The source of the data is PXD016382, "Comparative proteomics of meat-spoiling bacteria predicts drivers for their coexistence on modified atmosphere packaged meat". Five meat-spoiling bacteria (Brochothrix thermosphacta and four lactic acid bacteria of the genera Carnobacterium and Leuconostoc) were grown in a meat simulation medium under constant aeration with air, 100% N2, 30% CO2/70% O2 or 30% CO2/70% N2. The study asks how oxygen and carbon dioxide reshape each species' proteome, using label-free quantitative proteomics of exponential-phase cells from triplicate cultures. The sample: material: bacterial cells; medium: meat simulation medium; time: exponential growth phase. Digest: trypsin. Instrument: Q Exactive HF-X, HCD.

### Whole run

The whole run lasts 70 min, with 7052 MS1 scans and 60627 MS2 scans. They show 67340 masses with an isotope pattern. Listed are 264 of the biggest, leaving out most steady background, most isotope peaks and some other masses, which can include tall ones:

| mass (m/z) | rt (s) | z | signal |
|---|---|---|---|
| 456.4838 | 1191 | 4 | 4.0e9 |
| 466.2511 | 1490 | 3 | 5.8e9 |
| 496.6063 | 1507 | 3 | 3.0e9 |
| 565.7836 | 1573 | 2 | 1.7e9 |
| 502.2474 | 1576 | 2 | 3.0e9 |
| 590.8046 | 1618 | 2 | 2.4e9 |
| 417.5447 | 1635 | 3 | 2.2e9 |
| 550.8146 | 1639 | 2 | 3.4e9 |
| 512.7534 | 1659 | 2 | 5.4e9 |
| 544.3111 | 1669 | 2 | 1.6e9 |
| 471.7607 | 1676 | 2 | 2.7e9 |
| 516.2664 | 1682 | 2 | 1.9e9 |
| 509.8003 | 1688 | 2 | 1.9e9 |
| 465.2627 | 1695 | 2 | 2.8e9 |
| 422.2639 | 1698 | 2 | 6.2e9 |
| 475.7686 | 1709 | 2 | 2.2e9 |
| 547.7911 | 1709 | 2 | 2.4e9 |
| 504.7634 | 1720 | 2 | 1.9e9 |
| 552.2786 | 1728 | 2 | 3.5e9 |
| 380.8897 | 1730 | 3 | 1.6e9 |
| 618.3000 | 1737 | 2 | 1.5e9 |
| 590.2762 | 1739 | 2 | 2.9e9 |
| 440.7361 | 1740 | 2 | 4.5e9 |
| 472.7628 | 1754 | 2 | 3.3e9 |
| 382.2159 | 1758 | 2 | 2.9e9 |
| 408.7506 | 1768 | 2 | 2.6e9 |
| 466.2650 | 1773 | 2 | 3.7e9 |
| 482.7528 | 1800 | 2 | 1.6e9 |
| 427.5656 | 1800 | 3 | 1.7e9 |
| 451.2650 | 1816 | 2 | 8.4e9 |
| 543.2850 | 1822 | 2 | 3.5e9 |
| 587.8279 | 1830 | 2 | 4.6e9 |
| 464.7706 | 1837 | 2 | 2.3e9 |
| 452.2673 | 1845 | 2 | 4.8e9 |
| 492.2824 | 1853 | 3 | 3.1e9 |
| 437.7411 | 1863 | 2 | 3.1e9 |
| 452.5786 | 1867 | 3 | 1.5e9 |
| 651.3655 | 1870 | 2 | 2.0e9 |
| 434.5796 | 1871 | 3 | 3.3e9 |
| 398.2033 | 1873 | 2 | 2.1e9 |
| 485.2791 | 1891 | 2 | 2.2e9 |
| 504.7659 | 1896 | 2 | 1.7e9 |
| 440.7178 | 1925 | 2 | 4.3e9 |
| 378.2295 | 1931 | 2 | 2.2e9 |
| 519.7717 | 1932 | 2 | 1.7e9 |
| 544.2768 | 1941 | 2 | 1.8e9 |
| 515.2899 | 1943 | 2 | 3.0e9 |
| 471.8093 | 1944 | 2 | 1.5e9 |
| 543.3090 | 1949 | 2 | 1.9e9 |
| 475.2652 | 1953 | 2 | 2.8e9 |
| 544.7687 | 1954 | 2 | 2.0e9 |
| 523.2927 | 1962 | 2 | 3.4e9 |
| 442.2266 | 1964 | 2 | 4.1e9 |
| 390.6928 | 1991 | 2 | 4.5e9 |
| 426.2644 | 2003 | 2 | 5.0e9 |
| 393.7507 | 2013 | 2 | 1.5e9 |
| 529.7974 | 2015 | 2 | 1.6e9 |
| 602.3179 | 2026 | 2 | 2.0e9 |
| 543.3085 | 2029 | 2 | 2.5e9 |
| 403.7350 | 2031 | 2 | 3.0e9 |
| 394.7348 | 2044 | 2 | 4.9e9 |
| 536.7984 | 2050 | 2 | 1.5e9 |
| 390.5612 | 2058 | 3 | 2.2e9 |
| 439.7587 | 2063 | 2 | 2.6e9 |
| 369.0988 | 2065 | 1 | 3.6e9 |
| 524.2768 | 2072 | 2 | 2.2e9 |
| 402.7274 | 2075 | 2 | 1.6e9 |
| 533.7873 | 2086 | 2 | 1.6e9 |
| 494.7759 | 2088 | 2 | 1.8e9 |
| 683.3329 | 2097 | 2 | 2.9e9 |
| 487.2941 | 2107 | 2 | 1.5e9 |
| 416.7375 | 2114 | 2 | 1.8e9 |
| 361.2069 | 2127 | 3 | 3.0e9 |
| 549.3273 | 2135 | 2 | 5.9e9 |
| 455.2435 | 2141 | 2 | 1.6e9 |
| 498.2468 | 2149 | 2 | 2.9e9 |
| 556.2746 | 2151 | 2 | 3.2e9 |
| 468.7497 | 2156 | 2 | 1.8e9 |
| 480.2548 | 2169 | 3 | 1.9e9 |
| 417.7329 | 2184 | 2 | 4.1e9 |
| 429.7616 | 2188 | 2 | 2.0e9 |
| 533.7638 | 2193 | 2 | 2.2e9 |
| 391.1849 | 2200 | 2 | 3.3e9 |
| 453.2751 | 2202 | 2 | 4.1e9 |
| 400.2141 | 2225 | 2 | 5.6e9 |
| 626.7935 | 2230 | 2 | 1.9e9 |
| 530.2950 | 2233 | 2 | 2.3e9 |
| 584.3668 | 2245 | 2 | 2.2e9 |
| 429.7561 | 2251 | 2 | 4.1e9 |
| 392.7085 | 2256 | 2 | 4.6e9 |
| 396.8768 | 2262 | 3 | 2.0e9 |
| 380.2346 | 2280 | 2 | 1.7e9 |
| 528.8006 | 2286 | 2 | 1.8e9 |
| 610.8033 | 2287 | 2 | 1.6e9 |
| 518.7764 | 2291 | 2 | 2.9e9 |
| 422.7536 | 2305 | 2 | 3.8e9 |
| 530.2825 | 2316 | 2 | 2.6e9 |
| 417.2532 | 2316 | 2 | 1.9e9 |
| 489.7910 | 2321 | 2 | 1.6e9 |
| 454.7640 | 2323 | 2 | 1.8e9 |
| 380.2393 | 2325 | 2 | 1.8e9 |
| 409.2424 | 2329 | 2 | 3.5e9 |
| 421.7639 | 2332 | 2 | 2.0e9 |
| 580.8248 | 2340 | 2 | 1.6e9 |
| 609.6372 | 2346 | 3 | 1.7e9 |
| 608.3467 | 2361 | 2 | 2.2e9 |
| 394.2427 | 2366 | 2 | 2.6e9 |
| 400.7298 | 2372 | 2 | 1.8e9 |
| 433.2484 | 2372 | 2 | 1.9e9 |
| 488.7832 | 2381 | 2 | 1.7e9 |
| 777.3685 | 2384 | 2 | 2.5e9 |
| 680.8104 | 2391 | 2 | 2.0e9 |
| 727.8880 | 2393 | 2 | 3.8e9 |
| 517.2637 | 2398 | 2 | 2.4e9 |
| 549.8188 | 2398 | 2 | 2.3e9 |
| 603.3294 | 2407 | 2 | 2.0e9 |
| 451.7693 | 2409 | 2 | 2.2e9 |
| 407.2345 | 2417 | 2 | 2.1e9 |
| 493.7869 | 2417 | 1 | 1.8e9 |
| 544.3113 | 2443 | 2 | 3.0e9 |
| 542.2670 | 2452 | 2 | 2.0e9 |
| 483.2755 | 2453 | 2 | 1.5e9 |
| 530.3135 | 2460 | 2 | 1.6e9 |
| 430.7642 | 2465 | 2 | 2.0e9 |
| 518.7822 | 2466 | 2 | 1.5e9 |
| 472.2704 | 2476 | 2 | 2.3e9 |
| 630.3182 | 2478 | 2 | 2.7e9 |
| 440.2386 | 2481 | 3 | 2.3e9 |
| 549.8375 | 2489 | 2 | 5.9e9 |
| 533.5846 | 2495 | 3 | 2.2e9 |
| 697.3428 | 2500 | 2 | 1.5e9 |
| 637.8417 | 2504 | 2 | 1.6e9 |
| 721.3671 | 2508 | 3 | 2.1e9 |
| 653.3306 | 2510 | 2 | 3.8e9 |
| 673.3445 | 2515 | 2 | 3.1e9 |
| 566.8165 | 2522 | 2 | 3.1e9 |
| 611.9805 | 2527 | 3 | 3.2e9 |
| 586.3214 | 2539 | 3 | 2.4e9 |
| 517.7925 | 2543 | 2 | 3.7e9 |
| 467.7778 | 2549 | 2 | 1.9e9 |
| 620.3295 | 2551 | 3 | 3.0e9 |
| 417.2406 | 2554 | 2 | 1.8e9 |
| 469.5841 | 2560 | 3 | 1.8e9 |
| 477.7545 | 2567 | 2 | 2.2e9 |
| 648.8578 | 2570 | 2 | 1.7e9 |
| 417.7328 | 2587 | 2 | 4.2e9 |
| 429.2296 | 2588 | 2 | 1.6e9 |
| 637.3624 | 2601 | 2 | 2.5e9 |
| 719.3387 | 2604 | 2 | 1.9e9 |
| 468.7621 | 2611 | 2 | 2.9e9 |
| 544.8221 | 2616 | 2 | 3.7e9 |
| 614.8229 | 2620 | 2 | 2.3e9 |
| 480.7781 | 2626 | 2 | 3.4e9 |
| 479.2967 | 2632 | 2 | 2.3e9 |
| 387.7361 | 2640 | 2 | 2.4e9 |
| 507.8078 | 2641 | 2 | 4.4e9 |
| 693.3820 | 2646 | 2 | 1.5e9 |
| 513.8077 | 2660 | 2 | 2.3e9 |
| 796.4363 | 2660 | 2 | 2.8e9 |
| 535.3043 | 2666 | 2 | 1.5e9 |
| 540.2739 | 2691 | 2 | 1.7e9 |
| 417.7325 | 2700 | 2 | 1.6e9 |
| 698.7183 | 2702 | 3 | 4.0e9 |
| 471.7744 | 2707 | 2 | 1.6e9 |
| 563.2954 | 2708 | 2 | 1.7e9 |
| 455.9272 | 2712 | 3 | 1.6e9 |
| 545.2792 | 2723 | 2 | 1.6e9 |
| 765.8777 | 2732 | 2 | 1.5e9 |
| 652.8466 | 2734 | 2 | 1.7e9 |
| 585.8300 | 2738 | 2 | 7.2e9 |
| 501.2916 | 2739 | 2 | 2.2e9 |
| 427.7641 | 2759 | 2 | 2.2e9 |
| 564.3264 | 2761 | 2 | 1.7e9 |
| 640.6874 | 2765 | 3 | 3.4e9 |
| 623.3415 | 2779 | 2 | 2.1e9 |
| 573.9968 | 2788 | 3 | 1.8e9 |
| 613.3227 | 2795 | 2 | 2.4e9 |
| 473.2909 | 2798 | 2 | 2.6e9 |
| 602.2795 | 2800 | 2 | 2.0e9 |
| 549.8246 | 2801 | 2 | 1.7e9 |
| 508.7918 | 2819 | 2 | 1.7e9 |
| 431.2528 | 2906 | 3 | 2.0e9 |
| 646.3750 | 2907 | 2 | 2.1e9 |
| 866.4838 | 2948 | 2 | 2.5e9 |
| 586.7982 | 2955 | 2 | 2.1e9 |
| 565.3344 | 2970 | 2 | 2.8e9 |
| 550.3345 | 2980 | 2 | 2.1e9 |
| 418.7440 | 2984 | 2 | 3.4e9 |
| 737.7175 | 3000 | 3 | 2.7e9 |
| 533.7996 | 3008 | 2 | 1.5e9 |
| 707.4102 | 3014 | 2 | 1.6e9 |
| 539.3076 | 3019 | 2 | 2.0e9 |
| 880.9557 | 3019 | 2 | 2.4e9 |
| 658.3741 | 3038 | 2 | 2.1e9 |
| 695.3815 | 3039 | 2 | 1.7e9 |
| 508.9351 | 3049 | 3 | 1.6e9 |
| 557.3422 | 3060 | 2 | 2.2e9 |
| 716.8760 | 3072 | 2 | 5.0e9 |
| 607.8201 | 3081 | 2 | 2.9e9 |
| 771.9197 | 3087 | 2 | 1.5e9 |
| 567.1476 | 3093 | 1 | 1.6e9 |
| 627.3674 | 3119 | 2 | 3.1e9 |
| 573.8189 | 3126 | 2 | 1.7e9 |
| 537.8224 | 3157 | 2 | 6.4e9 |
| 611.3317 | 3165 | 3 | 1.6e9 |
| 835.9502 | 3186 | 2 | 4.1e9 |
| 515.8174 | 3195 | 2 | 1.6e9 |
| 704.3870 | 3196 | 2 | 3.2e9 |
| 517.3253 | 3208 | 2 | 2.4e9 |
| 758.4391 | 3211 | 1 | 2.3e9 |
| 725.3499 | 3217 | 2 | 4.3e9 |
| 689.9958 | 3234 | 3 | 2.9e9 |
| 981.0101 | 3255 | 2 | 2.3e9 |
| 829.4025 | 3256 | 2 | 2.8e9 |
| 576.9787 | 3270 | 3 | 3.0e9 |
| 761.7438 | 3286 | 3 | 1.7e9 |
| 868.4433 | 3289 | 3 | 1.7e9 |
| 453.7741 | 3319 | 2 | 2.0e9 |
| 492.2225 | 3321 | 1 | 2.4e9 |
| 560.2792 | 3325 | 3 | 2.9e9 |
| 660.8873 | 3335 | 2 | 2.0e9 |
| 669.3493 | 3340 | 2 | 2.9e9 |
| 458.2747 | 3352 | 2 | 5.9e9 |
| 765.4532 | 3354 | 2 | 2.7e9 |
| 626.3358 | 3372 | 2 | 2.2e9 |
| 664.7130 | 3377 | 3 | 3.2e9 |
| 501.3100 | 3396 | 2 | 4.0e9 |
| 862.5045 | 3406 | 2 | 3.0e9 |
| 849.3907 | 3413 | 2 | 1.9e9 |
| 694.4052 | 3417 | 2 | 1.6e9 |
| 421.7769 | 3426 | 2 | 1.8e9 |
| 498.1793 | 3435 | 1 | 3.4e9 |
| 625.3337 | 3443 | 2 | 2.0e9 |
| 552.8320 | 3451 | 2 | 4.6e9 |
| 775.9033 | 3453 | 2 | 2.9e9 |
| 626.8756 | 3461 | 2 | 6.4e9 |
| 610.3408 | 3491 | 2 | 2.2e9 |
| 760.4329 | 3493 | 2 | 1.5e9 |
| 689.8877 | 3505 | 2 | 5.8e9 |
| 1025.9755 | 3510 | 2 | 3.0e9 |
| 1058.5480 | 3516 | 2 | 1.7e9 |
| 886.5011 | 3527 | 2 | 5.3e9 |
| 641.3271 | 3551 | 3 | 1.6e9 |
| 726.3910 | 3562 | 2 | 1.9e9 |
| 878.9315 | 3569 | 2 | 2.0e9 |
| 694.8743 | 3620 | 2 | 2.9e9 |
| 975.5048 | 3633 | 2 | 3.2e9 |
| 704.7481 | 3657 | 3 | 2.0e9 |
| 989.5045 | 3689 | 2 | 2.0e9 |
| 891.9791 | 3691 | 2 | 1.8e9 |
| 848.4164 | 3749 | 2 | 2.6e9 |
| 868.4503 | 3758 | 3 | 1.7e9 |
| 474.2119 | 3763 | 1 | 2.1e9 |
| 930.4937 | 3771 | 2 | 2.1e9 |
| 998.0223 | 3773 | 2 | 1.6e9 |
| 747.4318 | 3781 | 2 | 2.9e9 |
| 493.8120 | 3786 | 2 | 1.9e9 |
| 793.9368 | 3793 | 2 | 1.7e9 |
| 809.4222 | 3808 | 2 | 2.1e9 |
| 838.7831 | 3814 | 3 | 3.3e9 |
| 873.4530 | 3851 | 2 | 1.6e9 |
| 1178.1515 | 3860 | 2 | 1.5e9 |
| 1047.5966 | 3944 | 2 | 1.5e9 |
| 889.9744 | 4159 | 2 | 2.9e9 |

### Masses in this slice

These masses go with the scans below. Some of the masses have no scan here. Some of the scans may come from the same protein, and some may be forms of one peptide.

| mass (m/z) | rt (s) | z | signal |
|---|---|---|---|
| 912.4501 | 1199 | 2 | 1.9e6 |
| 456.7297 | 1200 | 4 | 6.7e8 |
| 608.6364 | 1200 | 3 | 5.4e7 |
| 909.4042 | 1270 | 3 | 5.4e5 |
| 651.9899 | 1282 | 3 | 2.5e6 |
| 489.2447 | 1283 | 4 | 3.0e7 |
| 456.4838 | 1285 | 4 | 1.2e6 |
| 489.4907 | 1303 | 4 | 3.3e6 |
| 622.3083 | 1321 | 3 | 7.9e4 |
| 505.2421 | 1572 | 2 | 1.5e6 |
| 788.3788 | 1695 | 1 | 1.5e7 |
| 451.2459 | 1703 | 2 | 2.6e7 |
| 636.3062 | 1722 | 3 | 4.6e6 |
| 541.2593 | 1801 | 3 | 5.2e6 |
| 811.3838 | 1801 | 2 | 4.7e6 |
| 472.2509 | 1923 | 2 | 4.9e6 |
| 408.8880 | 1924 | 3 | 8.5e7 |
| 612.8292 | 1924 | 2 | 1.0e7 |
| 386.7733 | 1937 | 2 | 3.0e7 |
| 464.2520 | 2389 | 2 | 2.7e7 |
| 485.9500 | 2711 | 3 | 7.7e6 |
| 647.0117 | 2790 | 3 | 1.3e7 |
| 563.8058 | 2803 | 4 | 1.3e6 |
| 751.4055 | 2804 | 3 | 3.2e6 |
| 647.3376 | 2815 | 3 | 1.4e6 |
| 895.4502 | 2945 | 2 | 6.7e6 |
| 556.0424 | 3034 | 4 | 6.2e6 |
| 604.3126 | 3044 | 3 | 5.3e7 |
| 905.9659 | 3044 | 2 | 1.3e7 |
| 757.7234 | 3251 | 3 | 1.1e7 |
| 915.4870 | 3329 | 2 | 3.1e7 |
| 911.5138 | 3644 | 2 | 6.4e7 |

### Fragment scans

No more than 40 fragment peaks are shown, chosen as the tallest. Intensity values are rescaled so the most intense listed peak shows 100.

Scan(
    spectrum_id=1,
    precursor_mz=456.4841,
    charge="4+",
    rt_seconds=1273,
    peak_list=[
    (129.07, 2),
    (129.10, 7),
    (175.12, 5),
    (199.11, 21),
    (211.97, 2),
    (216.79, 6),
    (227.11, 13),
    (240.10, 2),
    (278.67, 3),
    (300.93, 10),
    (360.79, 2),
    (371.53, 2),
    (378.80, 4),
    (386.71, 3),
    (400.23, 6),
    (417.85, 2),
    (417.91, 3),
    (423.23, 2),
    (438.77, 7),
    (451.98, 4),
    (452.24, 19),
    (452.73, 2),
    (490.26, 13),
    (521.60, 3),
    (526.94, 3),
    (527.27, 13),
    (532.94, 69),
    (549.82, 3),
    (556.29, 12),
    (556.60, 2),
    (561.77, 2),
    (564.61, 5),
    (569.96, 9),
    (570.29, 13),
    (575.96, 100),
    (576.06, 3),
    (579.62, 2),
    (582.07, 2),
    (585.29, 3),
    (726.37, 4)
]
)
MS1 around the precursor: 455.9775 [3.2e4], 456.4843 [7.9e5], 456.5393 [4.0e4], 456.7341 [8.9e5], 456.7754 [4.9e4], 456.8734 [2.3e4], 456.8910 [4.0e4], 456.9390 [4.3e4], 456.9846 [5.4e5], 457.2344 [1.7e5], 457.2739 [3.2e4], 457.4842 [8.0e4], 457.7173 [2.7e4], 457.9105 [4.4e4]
Best candidate: PEQNSRPQNSERPQR - confident
Assigned peaks: 575.96 [y14 3+] | 532.94 [y13 3+] | 199.11 [a2] | 452.24 [y11 3+] | 227.11 [b2] | 490.26 [y12 3+] | 556.29 [y9 2+] | 400.23 [y3] | 175.12 [y1] | 451.98 [parent-H2O 4+] | 386.71 [y6 2+] | 278.67 [y4 2+] | 423.23 [y10 3+]

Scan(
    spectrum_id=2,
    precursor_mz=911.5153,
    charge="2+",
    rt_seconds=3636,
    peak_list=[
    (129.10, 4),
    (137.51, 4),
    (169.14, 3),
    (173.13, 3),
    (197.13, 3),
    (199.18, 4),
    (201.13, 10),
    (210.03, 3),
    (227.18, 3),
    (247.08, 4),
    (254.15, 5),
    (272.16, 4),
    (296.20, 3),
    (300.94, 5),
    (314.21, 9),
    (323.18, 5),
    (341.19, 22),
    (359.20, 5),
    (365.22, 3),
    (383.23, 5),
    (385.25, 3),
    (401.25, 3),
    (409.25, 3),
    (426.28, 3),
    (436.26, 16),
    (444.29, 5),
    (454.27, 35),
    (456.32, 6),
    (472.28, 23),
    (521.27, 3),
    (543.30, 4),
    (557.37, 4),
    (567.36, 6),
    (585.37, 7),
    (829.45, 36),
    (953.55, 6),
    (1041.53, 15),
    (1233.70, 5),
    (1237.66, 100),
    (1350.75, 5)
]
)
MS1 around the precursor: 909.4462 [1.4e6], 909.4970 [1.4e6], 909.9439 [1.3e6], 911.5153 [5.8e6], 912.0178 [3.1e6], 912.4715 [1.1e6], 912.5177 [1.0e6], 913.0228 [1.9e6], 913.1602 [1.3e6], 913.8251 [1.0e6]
Best candidate: SLLSAIPVPDPEVESLR - probable
Assigned peaks: 1237.66 [y11] | 829.45 [y7] | 454.27 [b5-H2O] | 472.28 [b5] | 1041.53 [y9] | 201.13 [b2] | 314.21 [b3] | 585.37 [b6] | 567.36 [b6-H2O] | 1350.75 [y12] | 444.29 [a5] | 383.23 [b4-H2O] | 254.15 [internal LSA-H2O] | 272.16 [internal LSA] | 557.37 [a6] | 199.18 [internal LL-CO] | 521.27 [y9 2+] | 296.20 [b3-H2O] | 227.18 [internal LL] | 197.13 [internal PV] | 401.25 [b4] | 169.14 [internal PV-CO] | 173.13 [a2] | 385.25 [internal LLSA]

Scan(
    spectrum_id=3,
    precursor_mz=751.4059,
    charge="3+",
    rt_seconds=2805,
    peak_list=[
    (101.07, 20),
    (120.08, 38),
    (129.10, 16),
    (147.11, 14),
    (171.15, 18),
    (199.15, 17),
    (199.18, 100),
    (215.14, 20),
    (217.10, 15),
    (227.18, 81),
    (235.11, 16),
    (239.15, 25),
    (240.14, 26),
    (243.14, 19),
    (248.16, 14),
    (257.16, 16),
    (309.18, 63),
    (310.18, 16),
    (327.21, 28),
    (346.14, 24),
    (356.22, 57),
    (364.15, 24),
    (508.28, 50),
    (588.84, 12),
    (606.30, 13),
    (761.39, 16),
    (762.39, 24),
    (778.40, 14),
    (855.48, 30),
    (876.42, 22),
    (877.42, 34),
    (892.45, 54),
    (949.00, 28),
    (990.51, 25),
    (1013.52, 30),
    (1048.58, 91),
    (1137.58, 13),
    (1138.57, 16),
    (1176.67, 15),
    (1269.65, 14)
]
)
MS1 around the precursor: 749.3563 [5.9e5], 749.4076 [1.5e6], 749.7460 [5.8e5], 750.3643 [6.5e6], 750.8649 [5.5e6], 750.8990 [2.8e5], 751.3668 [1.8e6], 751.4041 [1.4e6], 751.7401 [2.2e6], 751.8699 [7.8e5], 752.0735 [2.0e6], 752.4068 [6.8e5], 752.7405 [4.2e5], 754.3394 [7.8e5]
Best candidate: LLEIGTADAVYNHPLHPYTK - probable
Assigned peaks: 199.18 [a2] | 227.18 [b2] | 356.22 [b3] | 892.45 [y16 2+] | 508.28 [y4] | 855.48 [y7] | 1013.52 [y18 2+] | 949.00 [y17 2+] | 215.14 [internal LE-CO] | 243.14 [internal LE] | 129.10 [y1-H2O] | 248.16 [y2] | 1269.65 [y10] | 147.11 [y1]

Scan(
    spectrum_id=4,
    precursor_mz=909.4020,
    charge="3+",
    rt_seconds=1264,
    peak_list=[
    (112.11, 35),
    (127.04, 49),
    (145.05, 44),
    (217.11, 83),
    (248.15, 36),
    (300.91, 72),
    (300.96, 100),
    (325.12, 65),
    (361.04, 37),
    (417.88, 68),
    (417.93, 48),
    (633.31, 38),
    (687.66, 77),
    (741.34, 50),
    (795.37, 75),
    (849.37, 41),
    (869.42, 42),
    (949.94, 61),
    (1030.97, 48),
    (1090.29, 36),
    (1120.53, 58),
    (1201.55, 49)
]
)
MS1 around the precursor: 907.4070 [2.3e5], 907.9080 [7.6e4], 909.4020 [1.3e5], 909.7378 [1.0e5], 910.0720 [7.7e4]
Best candidate: unidentified

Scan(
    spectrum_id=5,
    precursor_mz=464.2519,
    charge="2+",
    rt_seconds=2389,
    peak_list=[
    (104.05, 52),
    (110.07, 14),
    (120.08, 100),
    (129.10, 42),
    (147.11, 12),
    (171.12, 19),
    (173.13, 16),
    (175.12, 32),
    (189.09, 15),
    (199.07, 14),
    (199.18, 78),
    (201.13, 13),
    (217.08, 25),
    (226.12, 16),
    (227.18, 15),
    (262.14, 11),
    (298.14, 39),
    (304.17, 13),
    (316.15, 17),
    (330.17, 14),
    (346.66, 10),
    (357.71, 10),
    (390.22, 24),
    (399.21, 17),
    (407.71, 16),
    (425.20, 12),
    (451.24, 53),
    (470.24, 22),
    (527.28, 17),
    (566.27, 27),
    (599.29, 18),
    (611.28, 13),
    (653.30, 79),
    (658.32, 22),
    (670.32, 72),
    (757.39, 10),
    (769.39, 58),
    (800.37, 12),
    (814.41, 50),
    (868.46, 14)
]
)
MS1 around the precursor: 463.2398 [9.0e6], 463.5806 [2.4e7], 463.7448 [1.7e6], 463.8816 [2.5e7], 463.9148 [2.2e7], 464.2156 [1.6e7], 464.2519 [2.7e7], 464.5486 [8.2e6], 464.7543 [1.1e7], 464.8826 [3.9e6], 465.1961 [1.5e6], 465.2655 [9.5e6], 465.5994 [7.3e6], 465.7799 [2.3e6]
Best candidate: IGVMHWGK - confident
Assigned peaks: 104.05 [immonium M] | 814.41 [y7] | 129.10 [y1-H2O] | 390.22 [y3] | 658.32 [y5] | 171.12 [b2] | 527.28 [y4] | 407.71 [y7 2+] | 110.07 [immonium H] | 147.11 [y1] | 757.39 [y6]
Looks chimeric with: MDKNTFSDFER/3 at m/z 463.88, with 175.12 [y1] | 304.17 [y2] | 451.24 [y3] | 566.27 [y4] | 653.30 [y5] | 800.37 [y6]

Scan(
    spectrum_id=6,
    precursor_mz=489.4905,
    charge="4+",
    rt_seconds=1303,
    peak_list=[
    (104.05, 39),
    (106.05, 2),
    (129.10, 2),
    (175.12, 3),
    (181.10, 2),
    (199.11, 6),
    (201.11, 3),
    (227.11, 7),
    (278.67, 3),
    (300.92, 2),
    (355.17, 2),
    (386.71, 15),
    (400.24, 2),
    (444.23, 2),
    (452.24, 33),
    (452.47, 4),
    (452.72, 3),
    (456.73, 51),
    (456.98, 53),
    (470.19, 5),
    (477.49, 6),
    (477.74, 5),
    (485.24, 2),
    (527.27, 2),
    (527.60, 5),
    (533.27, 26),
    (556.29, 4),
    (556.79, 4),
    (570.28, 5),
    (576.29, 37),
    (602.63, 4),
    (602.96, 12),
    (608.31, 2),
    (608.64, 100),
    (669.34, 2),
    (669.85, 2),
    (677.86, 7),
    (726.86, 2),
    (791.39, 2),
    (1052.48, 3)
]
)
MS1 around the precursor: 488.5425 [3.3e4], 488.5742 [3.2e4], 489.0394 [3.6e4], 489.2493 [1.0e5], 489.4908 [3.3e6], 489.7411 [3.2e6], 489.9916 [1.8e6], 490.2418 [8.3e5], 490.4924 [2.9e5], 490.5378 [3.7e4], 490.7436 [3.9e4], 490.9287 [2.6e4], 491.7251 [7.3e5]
Against scan 1, the neutral mass is about 132.03 Da heavier. The peaks in common include scan 1's y1, y3, y4 2+, y6 2+, y9 2+ and y11 3+.
Best candidate: MPEQN[Deamidated]SRPQNSERPQR - possible; or MPEQNSRPQN[Deamidated]SERPQR - unlikely; or MPEQ[Deamidated]NSRPQNSERPQR - unlikely
Assigned peaks, assuming the first: 608.64 [y15 3+] | 456.98 [y15 4+ 13C] | 456.73 [y15 4+] | 104.05 [immonium M] | 576.29 [y14 3+] | 452.24 [y11 3+] | 533.27 [y13 3+] | 386.71 [y6 2+] | 677.86 [y11 2+] | 227.11 [internal PE] | 199.11 [internal PE-CO] | 470.19 [internal PEQN[Deamidated]] | 556.79 [y9 2+ 13C] | 556.29 [y9 2+] | 175.12 [y1] | 201.11 [a2] | 278.67 [y4 2+] | 400.24 [y3] | 669.34 [y11-NH3 2+] | 726.86 [y12-NH3 2+] | 355.17 [internal PEQ] | 485.24 [parent-NH3 4+]

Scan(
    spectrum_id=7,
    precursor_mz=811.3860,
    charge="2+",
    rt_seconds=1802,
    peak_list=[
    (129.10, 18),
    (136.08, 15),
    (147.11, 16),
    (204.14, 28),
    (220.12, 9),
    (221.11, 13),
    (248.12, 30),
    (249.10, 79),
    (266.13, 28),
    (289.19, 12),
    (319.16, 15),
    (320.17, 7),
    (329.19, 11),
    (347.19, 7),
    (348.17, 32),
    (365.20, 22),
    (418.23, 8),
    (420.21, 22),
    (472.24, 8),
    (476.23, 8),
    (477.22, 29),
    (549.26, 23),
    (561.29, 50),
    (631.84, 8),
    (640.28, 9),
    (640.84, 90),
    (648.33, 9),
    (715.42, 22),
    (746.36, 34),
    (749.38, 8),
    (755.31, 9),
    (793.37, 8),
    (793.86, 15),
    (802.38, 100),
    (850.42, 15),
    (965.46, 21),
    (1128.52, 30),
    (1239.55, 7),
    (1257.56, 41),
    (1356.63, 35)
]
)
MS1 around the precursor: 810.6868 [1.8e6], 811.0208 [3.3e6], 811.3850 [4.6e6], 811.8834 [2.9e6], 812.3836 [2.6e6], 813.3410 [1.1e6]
Best candidate: QHVEYDTTVETDGK - probable
Assigned peaks: 802.38 [parent-H2O 2+] | 249.10 [b2-NH3] | 1257.56 [y11] | 1356.63 [y12] | 348.17 [b3-NH3] | 248.12 [b2-H2O] | 1128.52 [y10] | 477.22 [b4-NH3] | 204.14 [y2] | 266.13 [b2] | 549.26 [y5] | 365.20 [b3] | 420.21 [y4] | 965.46 [y9] | 129.10 [y1-H2O] | 147.11 [y1] | 136.08 [immonium Y] | 850.42 [y8] | 319.16 [y3] | 648.33 [y6] | 640.28 [b5-NH3] | 755.31 [b6-NH3] | 749.38 [y7] | 476.23 [b4-H2O] | 347.19 [b3-H2O] | 1239.55 [y11-H2O]

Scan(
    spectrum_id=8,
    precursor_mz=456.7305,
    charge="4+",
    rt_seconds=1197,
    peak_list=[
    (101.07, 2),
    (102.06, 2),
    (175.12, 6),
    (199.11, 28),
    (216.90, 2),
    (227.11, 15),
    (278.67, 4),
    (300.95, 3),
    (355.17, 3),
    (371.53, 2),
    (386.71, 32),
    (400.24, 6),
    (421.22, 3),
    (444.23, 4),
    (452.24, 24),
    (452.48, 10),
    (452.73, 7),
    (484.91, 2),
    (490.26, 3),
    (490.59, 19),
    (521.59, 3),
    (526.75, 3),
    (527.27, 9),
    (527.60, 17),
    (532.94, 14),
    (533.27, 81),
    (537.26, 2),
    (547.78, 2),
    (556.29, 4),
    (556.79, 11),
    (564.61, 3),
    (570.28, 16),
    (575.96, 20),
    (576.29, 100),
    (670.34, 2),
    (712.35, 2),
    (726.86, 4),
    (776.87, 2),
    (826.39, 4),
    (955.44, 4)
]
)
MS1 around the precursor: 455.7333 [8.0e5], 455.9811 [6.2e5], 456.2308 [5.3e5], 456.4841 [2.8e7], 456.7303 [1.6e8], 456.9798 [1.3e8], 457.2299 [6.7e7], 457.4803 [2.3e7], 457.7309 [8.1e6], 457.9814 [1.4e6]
Against scan 1, the neutral mass is about 0.99 Da heavier. Recurring here: scan 1's b2, y1, y3, y4 2+ and y6 2+. Moved by the same mass, divided by the ion's charge: that scan's y9 2+ to 556.79, y12 3+ to 490.59, y13 3+ to 533.27, y14 3+ to 576.29.
Best candidate: PEQNSRPQN[Deamidated]SERPQR - confident
Assigned peaks: 576.29 [y14 3+] | 533.27 [y13 3+] | 386.71 [y6 2+] | 199.11 [a2] | 490.59 [y12 3+] | 227.11 [b2] | 556.79 [y9 2+] | 452.48 [parent-NH3 4+] | 452.73 [parent-NH3 4+ 13C] | 175.12 [y1] | 400.24 [y3] | 726.86 [y12-NH3 2+] | 278.67 [y4 2+] | 444.23 [y7 2+] | 355.17 [b3] | 526.75 [b9 2+] | 102.06 [immonium E] | 712.35 [b6] | 371.53 [y9 3+] | 101.07 [immonium Q] | 547.78 [y9-H2O 2+]

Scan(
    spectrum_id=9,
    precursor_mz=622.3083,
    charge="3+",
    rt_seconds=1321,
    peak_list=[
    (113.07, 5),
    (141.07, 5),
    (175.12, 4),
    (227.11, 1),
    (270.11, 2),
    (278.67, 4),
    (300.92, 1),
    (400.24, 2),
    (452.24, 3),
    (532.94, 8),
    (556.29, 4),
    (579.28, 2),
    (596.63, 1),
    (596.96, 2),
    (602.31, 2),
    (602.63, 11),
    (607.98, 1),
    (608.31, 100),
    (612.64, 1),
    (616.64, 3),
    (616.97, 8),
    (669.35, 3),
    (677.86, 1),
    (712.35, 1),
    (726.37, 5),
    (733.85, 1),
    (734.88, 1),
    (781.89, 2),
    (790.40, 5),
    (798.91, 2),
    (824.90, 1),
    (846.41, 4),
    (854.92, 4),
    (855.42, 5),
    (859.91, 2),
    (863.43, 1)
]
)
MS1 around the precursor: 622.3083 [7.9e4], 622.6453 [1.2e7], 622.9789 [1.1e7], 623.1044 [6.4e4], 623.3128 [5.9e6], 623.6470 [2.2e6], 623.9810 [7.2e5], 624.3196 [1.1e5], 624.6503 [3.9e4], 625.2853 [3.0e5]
Compared with scan 1, the neutral mass is about 42.00 Da heavier. The peaks in common include that scan's y1, y3, y4 2+, y9 2+ and y13 3+.
Best candidate: [Acetyl]-PEQNSRPQNSERPQR - probable
Assigned peaks: 532.94 [y13 3+] | 790.40 [y13-NH3 2+] | 726.37 [y12-NH3 2+] | 855.42 [y14-NH3 2+ 13C] | 278.67 [y4 2+] | 175.12 [y1] | 556.29 [y9 2+] | 854.92 [y14-NH3 2+] | 616.64 [parent-NH3 3+] | 669.35 [y11-NH3 2+] | 400.24 [y3] | 781.89 [b13 2+] | 798.91 [y13 2+] | 863.43 [y14 2+] | 677.86 [y11 2+] | 734.88 [y12 2+]

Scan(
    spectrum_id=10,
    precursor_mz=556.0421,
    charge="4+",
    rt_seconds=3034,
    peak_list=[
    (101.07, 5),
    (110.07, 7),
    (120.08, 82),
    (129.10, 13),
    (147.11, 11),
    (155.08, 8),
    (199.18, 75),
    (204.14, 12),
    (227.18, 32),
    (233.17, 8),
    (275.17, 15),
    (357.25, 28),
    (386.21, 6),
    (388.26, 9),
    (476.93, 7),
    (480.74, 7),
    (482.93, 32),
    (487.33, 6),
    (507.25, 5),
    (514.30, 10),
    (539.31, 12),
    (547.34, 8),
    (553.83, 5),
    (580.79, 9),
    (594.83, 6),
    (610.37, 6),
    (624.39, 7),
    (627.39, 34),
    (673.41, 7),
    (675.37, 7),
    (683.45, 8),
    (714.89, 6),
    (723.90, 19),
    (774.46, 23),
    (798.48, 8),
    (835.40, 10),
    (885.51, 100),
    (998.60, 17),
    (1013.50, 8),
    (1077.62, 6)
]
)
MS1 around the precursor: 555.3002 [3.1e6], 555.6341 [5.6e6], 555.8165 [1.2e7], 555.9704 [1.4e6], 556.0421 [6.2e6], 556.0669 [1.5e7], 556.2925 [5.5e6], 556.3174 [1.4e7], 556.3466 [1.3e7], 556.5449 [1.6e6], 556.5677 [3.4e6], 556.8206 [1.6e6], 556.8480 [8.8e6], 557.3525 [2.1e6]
Best candidate: LHEPTAGEILFN[Deamidated]GEDVTHLK - possible
Assigned peaks: 120.08 [immonium F] | 129.10 [y1-H2O] | 147.11 [y1] | 835.40 [b8] | 580.79 [y10 2+] | 1013.50 [y9] | 110.07 [immonium H] | 507.25 [y9 2+]

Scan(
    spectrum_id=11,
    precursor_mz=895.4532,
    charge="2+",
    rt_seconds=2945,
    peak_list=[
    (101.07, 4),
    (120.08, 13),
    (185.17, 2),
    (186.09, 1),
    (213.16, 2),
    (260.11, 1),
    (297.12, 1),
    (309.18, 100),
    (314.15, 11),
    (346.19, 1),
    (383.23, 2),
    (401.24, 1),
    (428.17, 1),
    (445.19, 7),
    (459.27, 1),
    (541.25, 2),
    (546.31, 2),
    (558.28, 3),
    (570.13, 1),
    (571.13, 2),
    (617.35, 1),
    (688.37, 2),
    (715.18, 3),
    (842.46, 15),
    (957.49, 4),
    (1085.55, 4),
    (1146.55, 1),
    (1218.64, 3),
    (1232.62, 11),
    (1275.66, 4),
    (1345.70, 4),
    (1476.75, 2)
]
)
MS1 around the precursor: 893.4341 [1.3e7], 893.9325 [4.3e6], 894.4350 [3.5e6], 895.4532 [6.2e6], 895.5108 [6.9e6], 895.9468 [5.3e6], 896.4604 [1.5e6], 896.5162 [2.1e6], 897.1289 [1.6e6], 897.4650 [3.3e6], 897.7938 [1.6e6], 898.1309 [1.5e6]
Best candidate: NAQMIFQDPQASLNGR - probable
Assigned peaks: 842.46 [y8] | 120.08 [immonium F] | 314.15 [b3] | 1232.62 [y11] | 445.19 [b4] | 101.07 [immonium Q] | 957.49 [y9] | 1085.55 [y10] | 1345.70 [y12] | 558.28 [b5] | 1476.75 [y13] | 546.31 [y5] | 541.25 [b5-NH3] | 297.12 [b3-NH3] | 346.19 [y3] | 186.09 [b2] | 428.17 [b4-NH3] | 617.35 [y6] | 459.27 [y4]

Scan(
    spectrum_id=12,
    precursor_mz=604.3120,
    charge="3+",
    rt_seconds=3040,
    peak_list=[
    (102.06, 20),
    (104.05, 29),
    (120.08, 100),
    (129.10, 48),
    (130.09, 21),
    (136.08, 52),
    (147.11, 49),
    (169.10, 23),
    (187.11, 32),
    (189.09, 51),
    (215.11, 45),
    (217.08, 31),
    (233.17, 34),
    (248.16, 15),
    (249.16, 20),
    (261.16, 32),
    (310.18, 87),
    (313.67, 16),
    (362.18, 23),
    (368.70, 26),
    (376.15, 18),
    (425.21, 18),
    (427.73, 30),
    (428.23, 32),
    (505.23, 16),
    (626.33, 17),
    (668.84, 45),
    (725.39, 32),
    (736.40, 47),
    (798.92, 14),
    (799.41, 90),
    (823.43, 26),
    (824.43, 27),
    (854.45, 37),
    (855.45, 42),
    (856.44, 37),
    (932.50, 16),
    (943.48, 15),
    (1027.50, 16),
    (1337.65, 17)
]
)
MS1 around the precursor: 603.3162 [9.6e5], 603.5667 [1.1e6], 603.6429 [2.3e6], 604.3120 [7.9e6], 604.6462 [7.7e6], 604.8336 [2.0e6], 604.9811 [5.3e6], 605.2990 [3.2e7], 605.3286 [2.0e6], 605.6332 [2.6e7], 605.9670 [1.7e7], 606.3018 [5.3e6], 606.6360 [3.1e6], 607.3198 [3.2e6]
Best candidate: VDFIAANHIEYIDYK - confident
Assigned peaks: 120.08 [immonium F] | 310.18 [y2] | 136.08 [immonium Y] | 147.11 [y1] | 129.10 [y1-H2O] | 215.11 [b2] | 668.84 [y11 2+] | 187.11 [a2] | 362.18 [b3] | 130.09 [y1-NH3] | 102.06 [immonium E] | 425.21 [y3] | 943.48 [y7] | 798.92 [y13 2+]

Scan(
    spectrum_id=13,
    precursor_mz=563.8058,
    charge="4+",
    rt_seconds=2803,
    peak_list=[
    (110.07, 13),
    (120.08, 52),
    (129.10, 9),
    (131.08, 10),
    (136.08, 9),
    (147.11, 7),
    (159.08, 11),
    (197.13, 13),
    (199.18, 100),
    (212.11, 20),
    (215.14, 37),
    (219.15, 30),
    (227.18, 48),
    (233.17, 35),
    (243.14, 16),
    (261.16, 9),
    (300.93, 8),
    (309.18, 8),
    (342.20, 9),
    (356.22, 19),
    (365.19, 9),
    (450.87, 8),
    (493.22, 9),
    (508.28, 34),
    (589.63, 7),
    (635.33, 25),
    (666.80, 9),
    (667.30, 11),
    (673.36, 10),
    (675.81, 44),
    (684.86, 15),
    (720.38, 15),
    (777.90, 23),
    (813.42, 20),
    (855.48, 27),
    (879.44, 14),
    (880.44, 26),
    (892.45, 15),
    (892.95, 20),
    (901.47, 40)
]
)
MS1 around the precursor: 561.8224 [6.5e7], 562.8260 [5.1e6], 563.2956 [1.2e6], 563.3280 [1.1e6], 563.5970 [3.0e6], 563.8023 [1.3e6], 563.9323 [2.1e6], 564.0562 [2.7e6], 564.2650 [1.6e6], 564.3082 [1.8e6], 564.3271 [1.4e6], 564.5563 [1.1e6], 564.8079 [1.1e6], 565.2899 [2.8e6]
The same neutral mass as scan 3, at another charge and at about the same time. Shared peaks include scan 3's b2, b3, y1, y4, y7 and y16 2+.
Best candidate: LLEIGTADAVYNHPLHPYTK - confident
Assigned peaks: 199.18 [a2] | 227.18 [b2] | 215.14 [internal LE-CO] | 508.28 [y4] | 855.48 [y7] | 635.33 [y10 2+] | 777.90 [y13 2+] | 813.42 [y14 2+] | 892.95 [y16 2+ 13C] | 356.22 [b3] | 243.14 [internal LE] | 892.45 [y16 2+] | 684.86 [y11 2+] | 720.38 [y12 2+] | 110.07 [immonium H] | 159.08 [internal GT] | 131.08 [internal GT-CO] | 136.08 [immonium Y] | 129.10 [y1-H2O] | 147.11 [y1]

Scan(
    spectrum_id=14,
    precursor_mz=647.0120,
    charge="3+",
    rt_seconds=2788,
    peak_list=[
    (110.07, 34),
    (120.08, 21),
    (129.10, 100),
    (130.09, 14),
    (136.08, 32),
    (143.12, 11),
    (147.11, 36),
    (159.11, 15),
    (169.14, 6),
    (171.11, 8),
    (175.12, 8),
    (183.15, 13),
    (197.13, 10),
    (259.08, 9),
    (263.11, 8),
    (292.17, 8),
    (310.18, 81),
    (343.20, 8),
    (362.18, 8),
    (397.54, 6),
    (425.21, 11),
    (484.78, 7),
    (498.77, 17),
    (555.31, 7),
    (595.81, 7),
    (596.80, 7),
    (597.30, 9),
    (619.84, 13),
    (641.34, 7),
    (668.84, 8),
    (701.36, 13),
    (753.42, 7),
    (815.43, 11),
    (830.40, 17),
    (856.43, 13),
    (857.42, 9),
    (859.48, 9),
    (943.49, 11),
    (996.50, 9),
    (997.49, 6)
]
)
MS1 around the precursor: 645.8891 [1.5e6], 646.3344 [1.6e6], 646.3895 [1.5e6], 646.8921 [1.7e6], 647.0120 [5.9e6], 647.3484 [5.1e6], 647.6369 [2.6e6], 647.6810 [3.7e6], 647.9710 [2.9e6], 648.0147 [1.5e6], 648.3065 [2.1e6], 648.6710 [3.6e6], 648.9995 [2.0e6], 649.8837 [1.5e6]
Compared with scan 12, the neutral mass is about 128.10 Da heavier. The peaks in common include scan 12's y1, y2, y3, y7 and y11 2+. Moved by the same mass: scan 12's b2 to 343.20 (b3 here).
Best candidate: KVDFIAANHIEYIDYK - confident
Assigned peaks: 129.10 [y1-H2O] | 310.18 [y2] | 147.11 [y1] | 110.07 [immonium H] | 136.08 [immonium Y] | 120.08 [immonium F] | 498.77 [b9 2+] | 830.40 [y6] | 130.09 [y1-NH3] | 619.84 [b11 2+] | 701.36 [y5] | 856.43 [y14 2+] | 815.43 [b14 2+] | 943.49 [y7] | 425.21 [y3] | 859.48 [b8] | 668.84 [y11 2+] | 362.18 [internal VDF] | 292.17 [y2-H2O] | 263.11 [internal DF] | 343.20 [b3] | 641.34 [parent-NH3 3+] | 555.31 [b10 2+]

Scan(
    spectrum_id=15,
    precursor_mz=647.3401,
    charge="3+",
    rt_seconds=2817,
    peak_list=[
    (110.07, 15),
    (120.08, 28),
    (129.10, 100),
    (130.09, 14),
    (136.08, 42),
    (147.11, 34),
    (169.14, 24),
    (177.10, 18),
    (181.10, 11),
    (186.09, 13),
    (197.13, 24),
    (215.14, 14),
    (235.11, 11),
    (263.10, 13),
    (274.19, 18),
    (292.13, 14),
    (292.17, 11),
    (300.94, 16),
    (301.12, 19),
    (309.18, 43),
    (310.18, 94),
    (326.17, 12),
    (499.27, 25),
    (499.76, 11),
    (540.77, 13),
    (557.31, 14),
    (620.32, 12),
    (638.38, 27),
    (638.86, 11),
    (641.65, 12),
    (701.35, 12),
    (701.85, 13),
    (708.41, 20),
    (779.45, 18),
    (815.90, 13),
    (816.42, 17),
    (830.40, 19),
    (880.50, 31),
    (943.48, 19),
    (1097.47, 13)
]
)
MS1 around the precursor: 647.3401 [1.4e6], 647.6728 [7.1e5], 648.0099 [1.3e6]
Relative to scan 14, the neutral mass is about 0.98 Da heavier. Recurring here: that scan's y1, y2, y5, y6 and y7. Shifted by that mass, divided by the ion's charge: scan 14's b9 2+ to 499.27, b11 2+ to 620.32, b14 2+ to 815.90.
Best candidate: KVDFIAAN[Deamidated]HIEYIDYK - likely
Assigned peaks: 129.10 [y1-H2O] | 310.18 [y2] | 136.08 [immonium Y] | 147.11 [y1] | 120.08 [immonium F] | 499.27 [b9 2+] | 830.40 [y6] | 943.48 [y7] | 110.07 [immonium H] | 130.09 [y1-NH3] | 263.10 [internal DF] | 815.90 [b14 2+] | 540.77 [y8 2+] | 701.85 [b12 2+] | 620.32 [b11 2+] | 701.35 [y5] | 326.17 [b3-NH3] | 641.65 [parent-NH3 3+] | 292.17 [y2-H2O] | 235.11 [internal DF-CO]

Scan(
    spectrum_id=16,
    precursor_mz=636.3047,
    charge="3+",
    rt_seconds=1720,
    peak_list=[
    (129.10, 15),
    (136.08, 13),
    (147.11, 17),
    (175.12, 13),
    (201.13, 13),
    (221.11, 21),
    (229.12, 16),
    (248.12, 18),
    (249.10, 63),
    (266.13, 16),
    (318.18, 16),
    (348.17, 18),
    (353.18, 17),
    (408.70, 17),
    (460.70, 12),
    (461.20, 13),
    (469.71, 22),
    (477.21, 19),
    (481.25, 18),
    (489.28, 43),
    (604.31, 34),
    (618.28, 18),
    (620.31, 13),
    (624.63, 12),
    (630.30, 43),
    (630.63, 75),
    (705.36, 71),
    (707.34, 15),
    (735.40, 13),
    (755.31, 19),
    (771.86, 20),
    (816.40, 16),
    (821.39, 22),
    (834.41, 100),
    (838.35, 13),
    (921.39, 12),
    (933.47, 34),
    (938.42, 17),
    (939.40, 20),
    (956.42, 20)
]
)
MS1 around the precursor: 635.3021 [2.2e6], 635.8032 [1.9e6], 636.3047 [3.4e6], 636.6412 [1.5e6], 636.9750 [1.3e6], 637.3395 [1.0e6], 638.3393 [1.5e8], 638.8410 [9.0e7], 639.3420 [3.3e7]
Compared with scan 7, this peptide measures about 285.13 Da heavier. Recurring here: that scan's b2. Moved by the same mass: scan 7's y3 to 604.31 (y5 here), y4 to 705.36 (y6 here), y5 to 834.41 (y7 here), y6 to 933.47 (y8 here).
Best candidate: QHVEYDTTVETDGKER - confident
Assigned peaks: 834.41 [y7] | 630.63 [parent-NH3 3+] | 705.36 [y6] | 249.10 [b2-NH3] | 630.30 [parent-H2O 3+] | 489.28 [y4] | 604.31 [y5] | 933.47 [y8] | 821.39 [y14 2+] | 956.42 [b8-H2O] | 771.86 [y13 2+] | 755.31 [b6-NH3] | 477.21 [b4-NH3] | 348.17 [b3-NH3] | 248.12 [b2-H2O] | 353.18 [y6 2+] | 408.70 [y7-H2O 2+] | 816.40 [y7-H2O] | 266.13 [b2] | 229.12 [internal VE] | 707.34 [y12 2+] | 136.08 [immonium Y] | 175.12 [y1] | 201.13 [internal TV]

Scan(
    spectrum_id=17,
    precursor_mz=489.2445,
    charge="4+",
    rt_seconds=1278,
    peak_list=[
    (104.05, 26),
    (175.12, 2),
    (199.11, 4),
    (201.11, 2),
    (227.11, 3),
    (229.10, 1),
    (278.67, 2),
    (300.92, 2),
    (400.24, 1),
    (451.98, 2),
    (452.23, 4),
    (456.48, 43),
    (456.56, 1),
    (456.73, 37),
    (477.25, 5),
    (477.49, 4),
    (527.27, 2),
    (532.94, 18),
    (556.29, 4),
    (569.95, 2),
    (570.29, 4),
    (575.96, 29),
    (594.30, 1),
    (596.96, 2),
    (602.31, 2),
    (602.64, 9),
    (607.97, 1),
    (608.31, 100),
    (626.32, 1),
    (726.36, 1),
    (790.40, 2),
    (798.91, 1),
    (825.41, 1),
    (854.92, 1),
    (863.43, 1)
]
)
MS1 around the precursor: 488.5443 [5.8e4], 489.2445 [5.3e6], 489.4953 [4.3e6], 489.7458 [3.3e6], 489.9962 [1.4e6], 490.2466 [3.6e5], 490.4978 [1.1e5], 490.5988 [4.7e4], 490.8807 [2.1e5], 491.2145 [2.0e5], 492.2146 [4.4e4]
Compared with scan 1, the neutral mass is about 131.04 Da heavier. The peaks in common include that scan's y1, y3, y4 2+, y9 2+, y13 3+ and y14 3+.
Best candidate: MPEQNSRPQNSERPQR - confident
Assigned peaks: 608.31 [y15 3+] | 456.48 [y15 4+] | 456.73 [y15 4+ 13C] | 575.96 [y14 3+] | 104.05 [immonium M] | 532.94 [y13 3+] | 556.29 [y9 2+] | 199.11 [internal PE-CO] | 227.11 [internal PE] | 790.40 [y13-NH3 2+] | 175.12 [y1] | 201.11 [a2] | 278.67 [y4 2+] | 726.36 [y12-NH3 2+] | 854.92 [y14-NH3 2+] | 798.91 [y13 2+] | 400.24 [y3] | 229.10 [b2] | 863.43 [y14 2+]

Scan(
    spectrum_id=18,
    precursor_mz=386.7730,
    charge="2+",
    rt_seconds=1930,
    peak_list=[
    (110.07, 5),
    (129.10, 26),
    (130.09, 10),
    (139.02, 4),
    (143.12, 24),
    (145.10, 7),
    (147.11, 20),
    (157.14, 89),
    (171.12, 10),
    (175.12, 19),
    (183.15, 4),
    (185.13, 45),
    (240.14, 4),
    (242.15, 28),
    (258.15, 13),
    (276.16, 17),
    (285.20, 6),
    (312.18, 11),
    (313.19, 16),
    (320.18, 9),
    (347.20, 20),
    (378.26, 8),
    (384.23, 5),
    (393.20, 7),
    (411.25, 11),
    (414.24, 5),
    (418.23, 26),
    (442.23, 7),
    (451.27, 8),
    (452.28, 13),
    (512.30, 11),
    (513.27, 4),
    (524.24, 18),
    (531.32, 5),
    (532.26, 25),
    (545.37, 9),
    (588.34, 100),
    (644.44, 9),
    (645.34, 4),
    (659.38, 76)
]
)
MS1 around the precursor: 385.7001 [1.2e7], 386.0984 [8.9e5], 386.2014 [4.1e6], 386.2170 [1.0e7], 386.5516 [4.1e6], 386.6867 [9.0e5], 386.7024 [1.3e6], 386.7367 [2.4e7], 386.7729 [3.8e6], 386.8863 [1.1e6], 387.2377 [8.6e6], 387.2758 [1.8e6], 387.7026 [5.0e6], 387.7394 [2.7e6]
Best candidate: KVTIAIK - probable
Assigned peaks: 129.10 [y1-H2O] | 147.11 [y1] | 130.09 [y1-NH3] | 545.37 [y5] | 644.44 [y6] | 378.26 [parent-NH3 2+]

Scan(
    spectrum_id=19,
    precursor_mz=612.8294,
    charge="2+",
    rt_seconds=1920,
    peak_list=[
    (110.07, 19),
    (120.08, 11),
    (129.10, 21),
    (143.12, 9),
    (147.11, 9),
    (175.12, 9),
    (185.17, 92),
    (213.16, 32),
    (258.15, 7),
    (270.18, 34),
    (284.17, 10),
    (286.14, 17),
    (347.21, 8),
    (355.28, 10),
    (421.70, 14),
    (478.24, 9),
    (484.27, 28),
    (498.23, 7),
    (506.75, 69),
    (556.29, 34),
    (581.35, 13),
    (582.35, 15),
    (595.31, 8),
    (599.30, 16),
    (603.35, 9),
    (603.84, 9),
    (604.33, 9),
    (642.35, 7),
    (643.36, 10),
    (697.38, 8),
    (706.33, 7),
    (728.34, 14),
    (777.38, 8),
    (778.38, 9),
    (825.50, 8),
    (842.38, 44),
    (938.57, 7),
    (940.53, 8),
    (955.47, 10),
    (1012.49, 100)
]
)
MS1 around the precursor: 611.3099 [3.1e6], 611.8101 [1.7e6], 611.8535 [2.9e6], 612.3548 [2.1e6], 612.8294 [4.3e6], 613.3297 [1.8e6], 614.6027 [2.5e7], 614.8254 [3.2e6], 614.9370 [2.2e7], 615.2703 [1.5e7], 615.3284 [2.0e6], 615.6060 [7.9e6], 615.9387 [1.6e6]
Best candidate: LVGLNEDHATR - confident
Assigned peaks: 1012.49 [y9] | 185.17 [a2] | 506.75 [y9 2+] | 842.38 [y7] | 270.18 [b3] | 556.29 [y10 2+] | 213.16 [b2] | 484.27 [y4] | 110.07 [immonium H] | 599.30 [y5] | 728.34 [y6] | 421.70 [y7 2+] | 955.47 [y8] | 478.24 [y8 2+] | 175.12 [y1] | 347.21 [y3] | 498.23 [y9-NH3 2+]

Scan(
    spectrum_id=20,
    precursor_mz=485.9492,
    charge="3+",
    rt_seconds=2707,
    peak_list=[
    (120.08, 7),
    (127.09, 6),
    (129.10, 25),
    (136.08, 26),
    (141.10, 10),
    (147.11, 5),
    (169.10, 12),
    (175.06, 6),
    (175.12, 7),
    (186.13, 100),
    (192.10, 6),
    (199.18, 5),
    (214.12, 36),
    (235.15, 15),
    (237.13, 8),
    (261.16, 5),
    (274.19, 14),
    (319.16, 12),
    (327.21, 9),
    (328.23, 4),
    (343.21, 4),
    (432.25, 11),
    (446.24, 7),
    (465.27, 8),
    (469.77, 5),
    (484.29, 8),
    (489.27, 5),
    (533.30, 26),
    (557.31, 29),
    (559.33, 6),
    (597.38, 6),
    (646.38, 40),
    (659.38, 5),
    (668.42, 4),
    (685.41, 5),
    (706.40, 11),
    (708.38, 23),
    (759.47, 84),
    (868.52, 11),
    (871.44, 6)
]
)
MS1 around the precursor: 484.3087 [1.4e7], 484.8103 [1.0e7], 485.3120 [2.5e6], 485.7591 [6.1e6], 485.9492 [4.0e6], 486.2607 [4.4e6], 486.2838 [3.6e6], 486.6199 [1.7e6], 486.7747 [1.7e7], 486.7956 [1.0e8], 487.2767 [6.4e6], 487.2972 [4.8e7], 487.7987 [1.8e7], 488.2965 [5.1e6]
Best candidate: VRDIIAEGIDINK - probable
Assigned peaks: 129.10 [y1-H2O] | 484.29 [b4] | 120.08 [b2-NH3 2+] | 597.38 [b5] | 147.11 [y1] | 659.38 [y6] | 261.16 [y2] | 489.27 [y4] | 668.42 [b6]
Looks chimeric with: NVIITLGDK/2 at m/z 486.80, with 214.12 [b2] | 319.16 [y3] | 327.21 [b3] | 432.25 [y4] | 533.30 [y5] | 646.38 [y6] | 759.47 [y7]

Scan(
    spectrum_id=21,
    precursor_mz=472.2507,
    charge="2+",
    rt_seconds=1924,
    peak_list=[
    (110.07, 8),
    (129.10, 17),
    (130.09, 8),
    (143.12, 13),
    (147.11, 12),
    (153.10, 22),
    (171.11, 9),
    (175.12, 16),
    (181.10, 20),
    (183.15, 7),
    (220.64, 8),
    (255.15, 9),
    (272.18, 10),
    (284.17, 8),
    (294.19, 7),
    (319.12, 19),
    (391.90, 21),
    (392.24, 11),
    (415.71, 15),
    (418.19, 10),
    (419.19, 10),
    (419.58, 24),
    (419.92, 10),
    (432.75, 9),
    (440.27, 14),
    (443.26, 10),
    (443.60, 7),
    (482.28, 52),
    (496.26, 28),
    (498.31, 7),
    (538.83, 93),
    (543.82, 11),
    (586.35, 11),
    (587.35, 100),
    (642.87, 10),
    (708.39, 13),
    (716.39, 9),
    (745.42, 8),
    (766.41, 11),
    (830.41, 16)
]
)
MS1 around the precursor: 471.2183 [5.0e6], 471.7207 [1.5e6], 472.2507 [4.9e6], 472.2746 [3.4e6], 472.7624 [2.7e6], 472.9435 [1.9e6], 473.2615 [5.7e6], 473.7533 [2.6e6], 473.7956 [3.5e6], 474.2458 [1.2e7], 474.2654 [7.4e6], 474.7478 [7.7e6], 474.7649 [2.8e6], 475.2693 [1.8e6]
Against scan 5, this peptide measures about 16.00 Da heavier. The peaks in common include scan 5's b2 and y1. Moved by the same mass, divided by the ion's charge: that scan's y7 to 830.41, y7 2+ to 415.71.
Best candidate: IGVM[Oxidation]HWGK - probable
Assigned peaks: 153.10 [b2-H2O] | 129.10 [y1-H2O] | 830.41 [y7] | 415.71 [y7 2+] | 143.12 [a2] | 147.11 [y1] | 171.11 [b2] | 110.07 [immonium H] | 130.09 [y1-NH3]

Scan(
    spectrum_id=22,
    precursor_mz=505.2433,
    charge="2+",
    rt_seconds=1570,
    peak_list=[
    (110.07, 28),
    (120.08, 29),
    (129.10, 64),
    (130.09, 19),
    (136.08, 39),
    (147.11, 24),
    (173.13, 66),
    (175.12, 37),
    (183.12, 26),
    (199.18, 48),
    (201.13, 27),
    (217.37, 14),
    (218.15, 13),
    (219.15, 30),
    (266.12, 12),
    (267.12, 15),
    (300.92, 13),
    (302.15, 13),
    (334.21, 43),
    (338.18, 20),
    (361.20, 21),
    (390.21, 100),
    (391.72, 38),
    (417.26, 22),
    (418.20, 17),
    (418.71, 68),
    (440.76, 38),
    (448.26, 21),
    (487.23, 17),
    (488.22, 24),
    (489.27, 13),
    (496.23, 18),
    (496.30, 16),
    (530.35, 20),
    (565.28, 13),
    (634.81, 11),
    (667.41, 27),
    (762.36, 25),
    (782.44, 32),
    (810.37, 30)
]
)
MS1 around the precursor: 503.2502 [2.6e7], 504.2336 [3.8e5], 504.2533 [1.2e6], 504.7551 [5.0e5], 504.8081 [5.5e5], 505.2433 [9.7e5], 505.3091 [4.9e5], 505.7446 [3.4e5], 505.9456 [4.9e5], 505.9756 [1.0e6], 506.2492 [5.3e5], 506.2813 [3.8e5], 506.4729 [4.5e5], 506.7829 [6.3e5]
Best candidate: unknown

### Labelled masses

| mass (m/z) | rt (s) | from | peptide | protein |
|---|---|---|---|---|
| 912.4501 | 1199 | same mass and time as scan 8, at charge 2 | PEQNSRPQN[Deamidated]SERPQR | rpsR |
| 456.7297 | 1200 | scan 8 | PEQNSRPQN[Deamidated]SERPQR | rpsR |
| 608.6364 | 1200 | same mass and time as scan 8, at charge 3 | PEQNSRPQN[Deamidated]SERPQR | rpsR |
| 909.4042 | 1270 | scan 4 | not assigned | - |
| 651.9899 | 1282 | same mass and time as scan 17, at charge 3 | MPEQNSRPQNSERPQR | rpsR |
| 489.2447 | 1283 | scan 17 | MPEQNSRPQNSERPQR | rpsR |
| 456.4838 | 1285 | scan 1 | PEQNSRPQNSERPQR | rpsR |
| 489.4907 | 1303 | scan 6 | MPEQN[Deamidated]SRPQNSERPQR (site uncertain) | rpsR |
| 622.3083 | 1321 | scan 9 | [Acetyl]-PEQNSRPQNSERPQR | rpsR |
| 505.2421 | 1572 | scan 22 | not assigned | - |
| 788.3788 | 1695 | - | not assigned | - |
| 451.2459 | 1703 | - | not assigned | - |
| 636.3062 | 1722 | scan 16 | QHVEYDTTVETDGKER | ABC transporter ATP-binding protein (A0ABS7V1S3) |
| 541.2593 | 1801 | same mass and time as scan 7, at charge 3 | QHVEYDTTVETDGK | ABC transporter ATP-binding protein (A0ABS7V1S3) |
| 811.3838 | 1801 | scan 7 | QHVEYDTTVETDGK | ABC transporter ATP-binding protein (A0ABS7V1S3) |
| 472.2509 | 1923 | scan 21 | IGVM[Oxidation]HWGK | ABC transporter ATP-binding protein (A0ABS7V1S3) |
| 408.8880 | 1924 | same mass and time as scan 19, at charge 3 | LVGLNEDHATR | ABC transporter ATP-binding protein (A0ABS7V1S3) |
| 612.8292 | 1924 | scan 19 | LVGLNEDHATR | ABC transporter ATP-binding protein (A0ABS7V1S3) |
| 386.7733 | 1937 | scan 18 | KVTIAIK | rpsR |
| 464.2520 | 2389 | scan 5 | IGVMHWGK | ABC transporter ATP-binding protein (A0ABS7V1S3) |
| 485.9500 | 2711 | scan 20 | VRDIIAEGIDINK | ABC transporter ATP-binding protein (A0ABS7V1S3) |
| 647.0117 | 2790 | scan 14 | KVDFIAANHIEYIDYK | rpsR |
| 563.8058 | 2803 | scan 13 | LLEIGTADAVYNHPLHPYTK | ABC transporter ATP-binding protein (A0ABS7V1S3) |
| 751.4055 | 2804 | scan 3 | LLEIGTADAVYNHPLHPYTK | ABC transporter ATP-binding protein (A0ABS7V1S3) |
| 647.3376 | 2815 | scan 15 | KVDFIAAN[Deamidated]HIEYIDYK (uncertain) | rpsR, if the peptide is right |
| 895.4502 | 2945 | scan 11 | NAQMIFQDPQASLNGR | ABC transporter ATP-binding protein (A0ABS7V1S3) |
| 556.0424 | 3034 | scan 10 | LHEPTAGEILFN[Deamidated]GEDVTHLK (uncertain) | ABC transporter ATP-binding protein (A0ABS7V1S3), if the peptide is right |
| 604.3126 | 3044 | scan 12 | VDFIAANHIEYIDYK | rpsR |
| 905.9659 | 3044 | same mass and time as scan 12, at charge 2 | VDFIAANHIEYIDYK | rpsR |
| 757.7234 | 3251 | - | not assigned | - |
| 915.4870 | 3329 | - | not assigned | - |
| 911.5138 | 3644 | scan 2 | SLLSAIPVPDPEVESLR | ABC transporter ATP-binding protein (A0ABS7V1S3) |

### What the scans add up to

- Scans 1, 6, 8, 9, 12, 14, 17 and 18: 5 peptides of Small ribosomal subunit protein bS18 (rpsR, A0AB35G135). These scans cover residues 1-16, 29-44 and 74-80 of its 94 residues. Scan 15 may belong here too.
- Scans 2, 3, 5, 7, 11, 13, 16, 19, 20 and 21: 8 peptides of ABC transporter ATP-binding protein (KIJ07_01305, A0ABS7V1S3). These scans cover residues 92-107, 110-122, 140-150 and 225-285 of its 312 residues. Scan 10 may belong here too.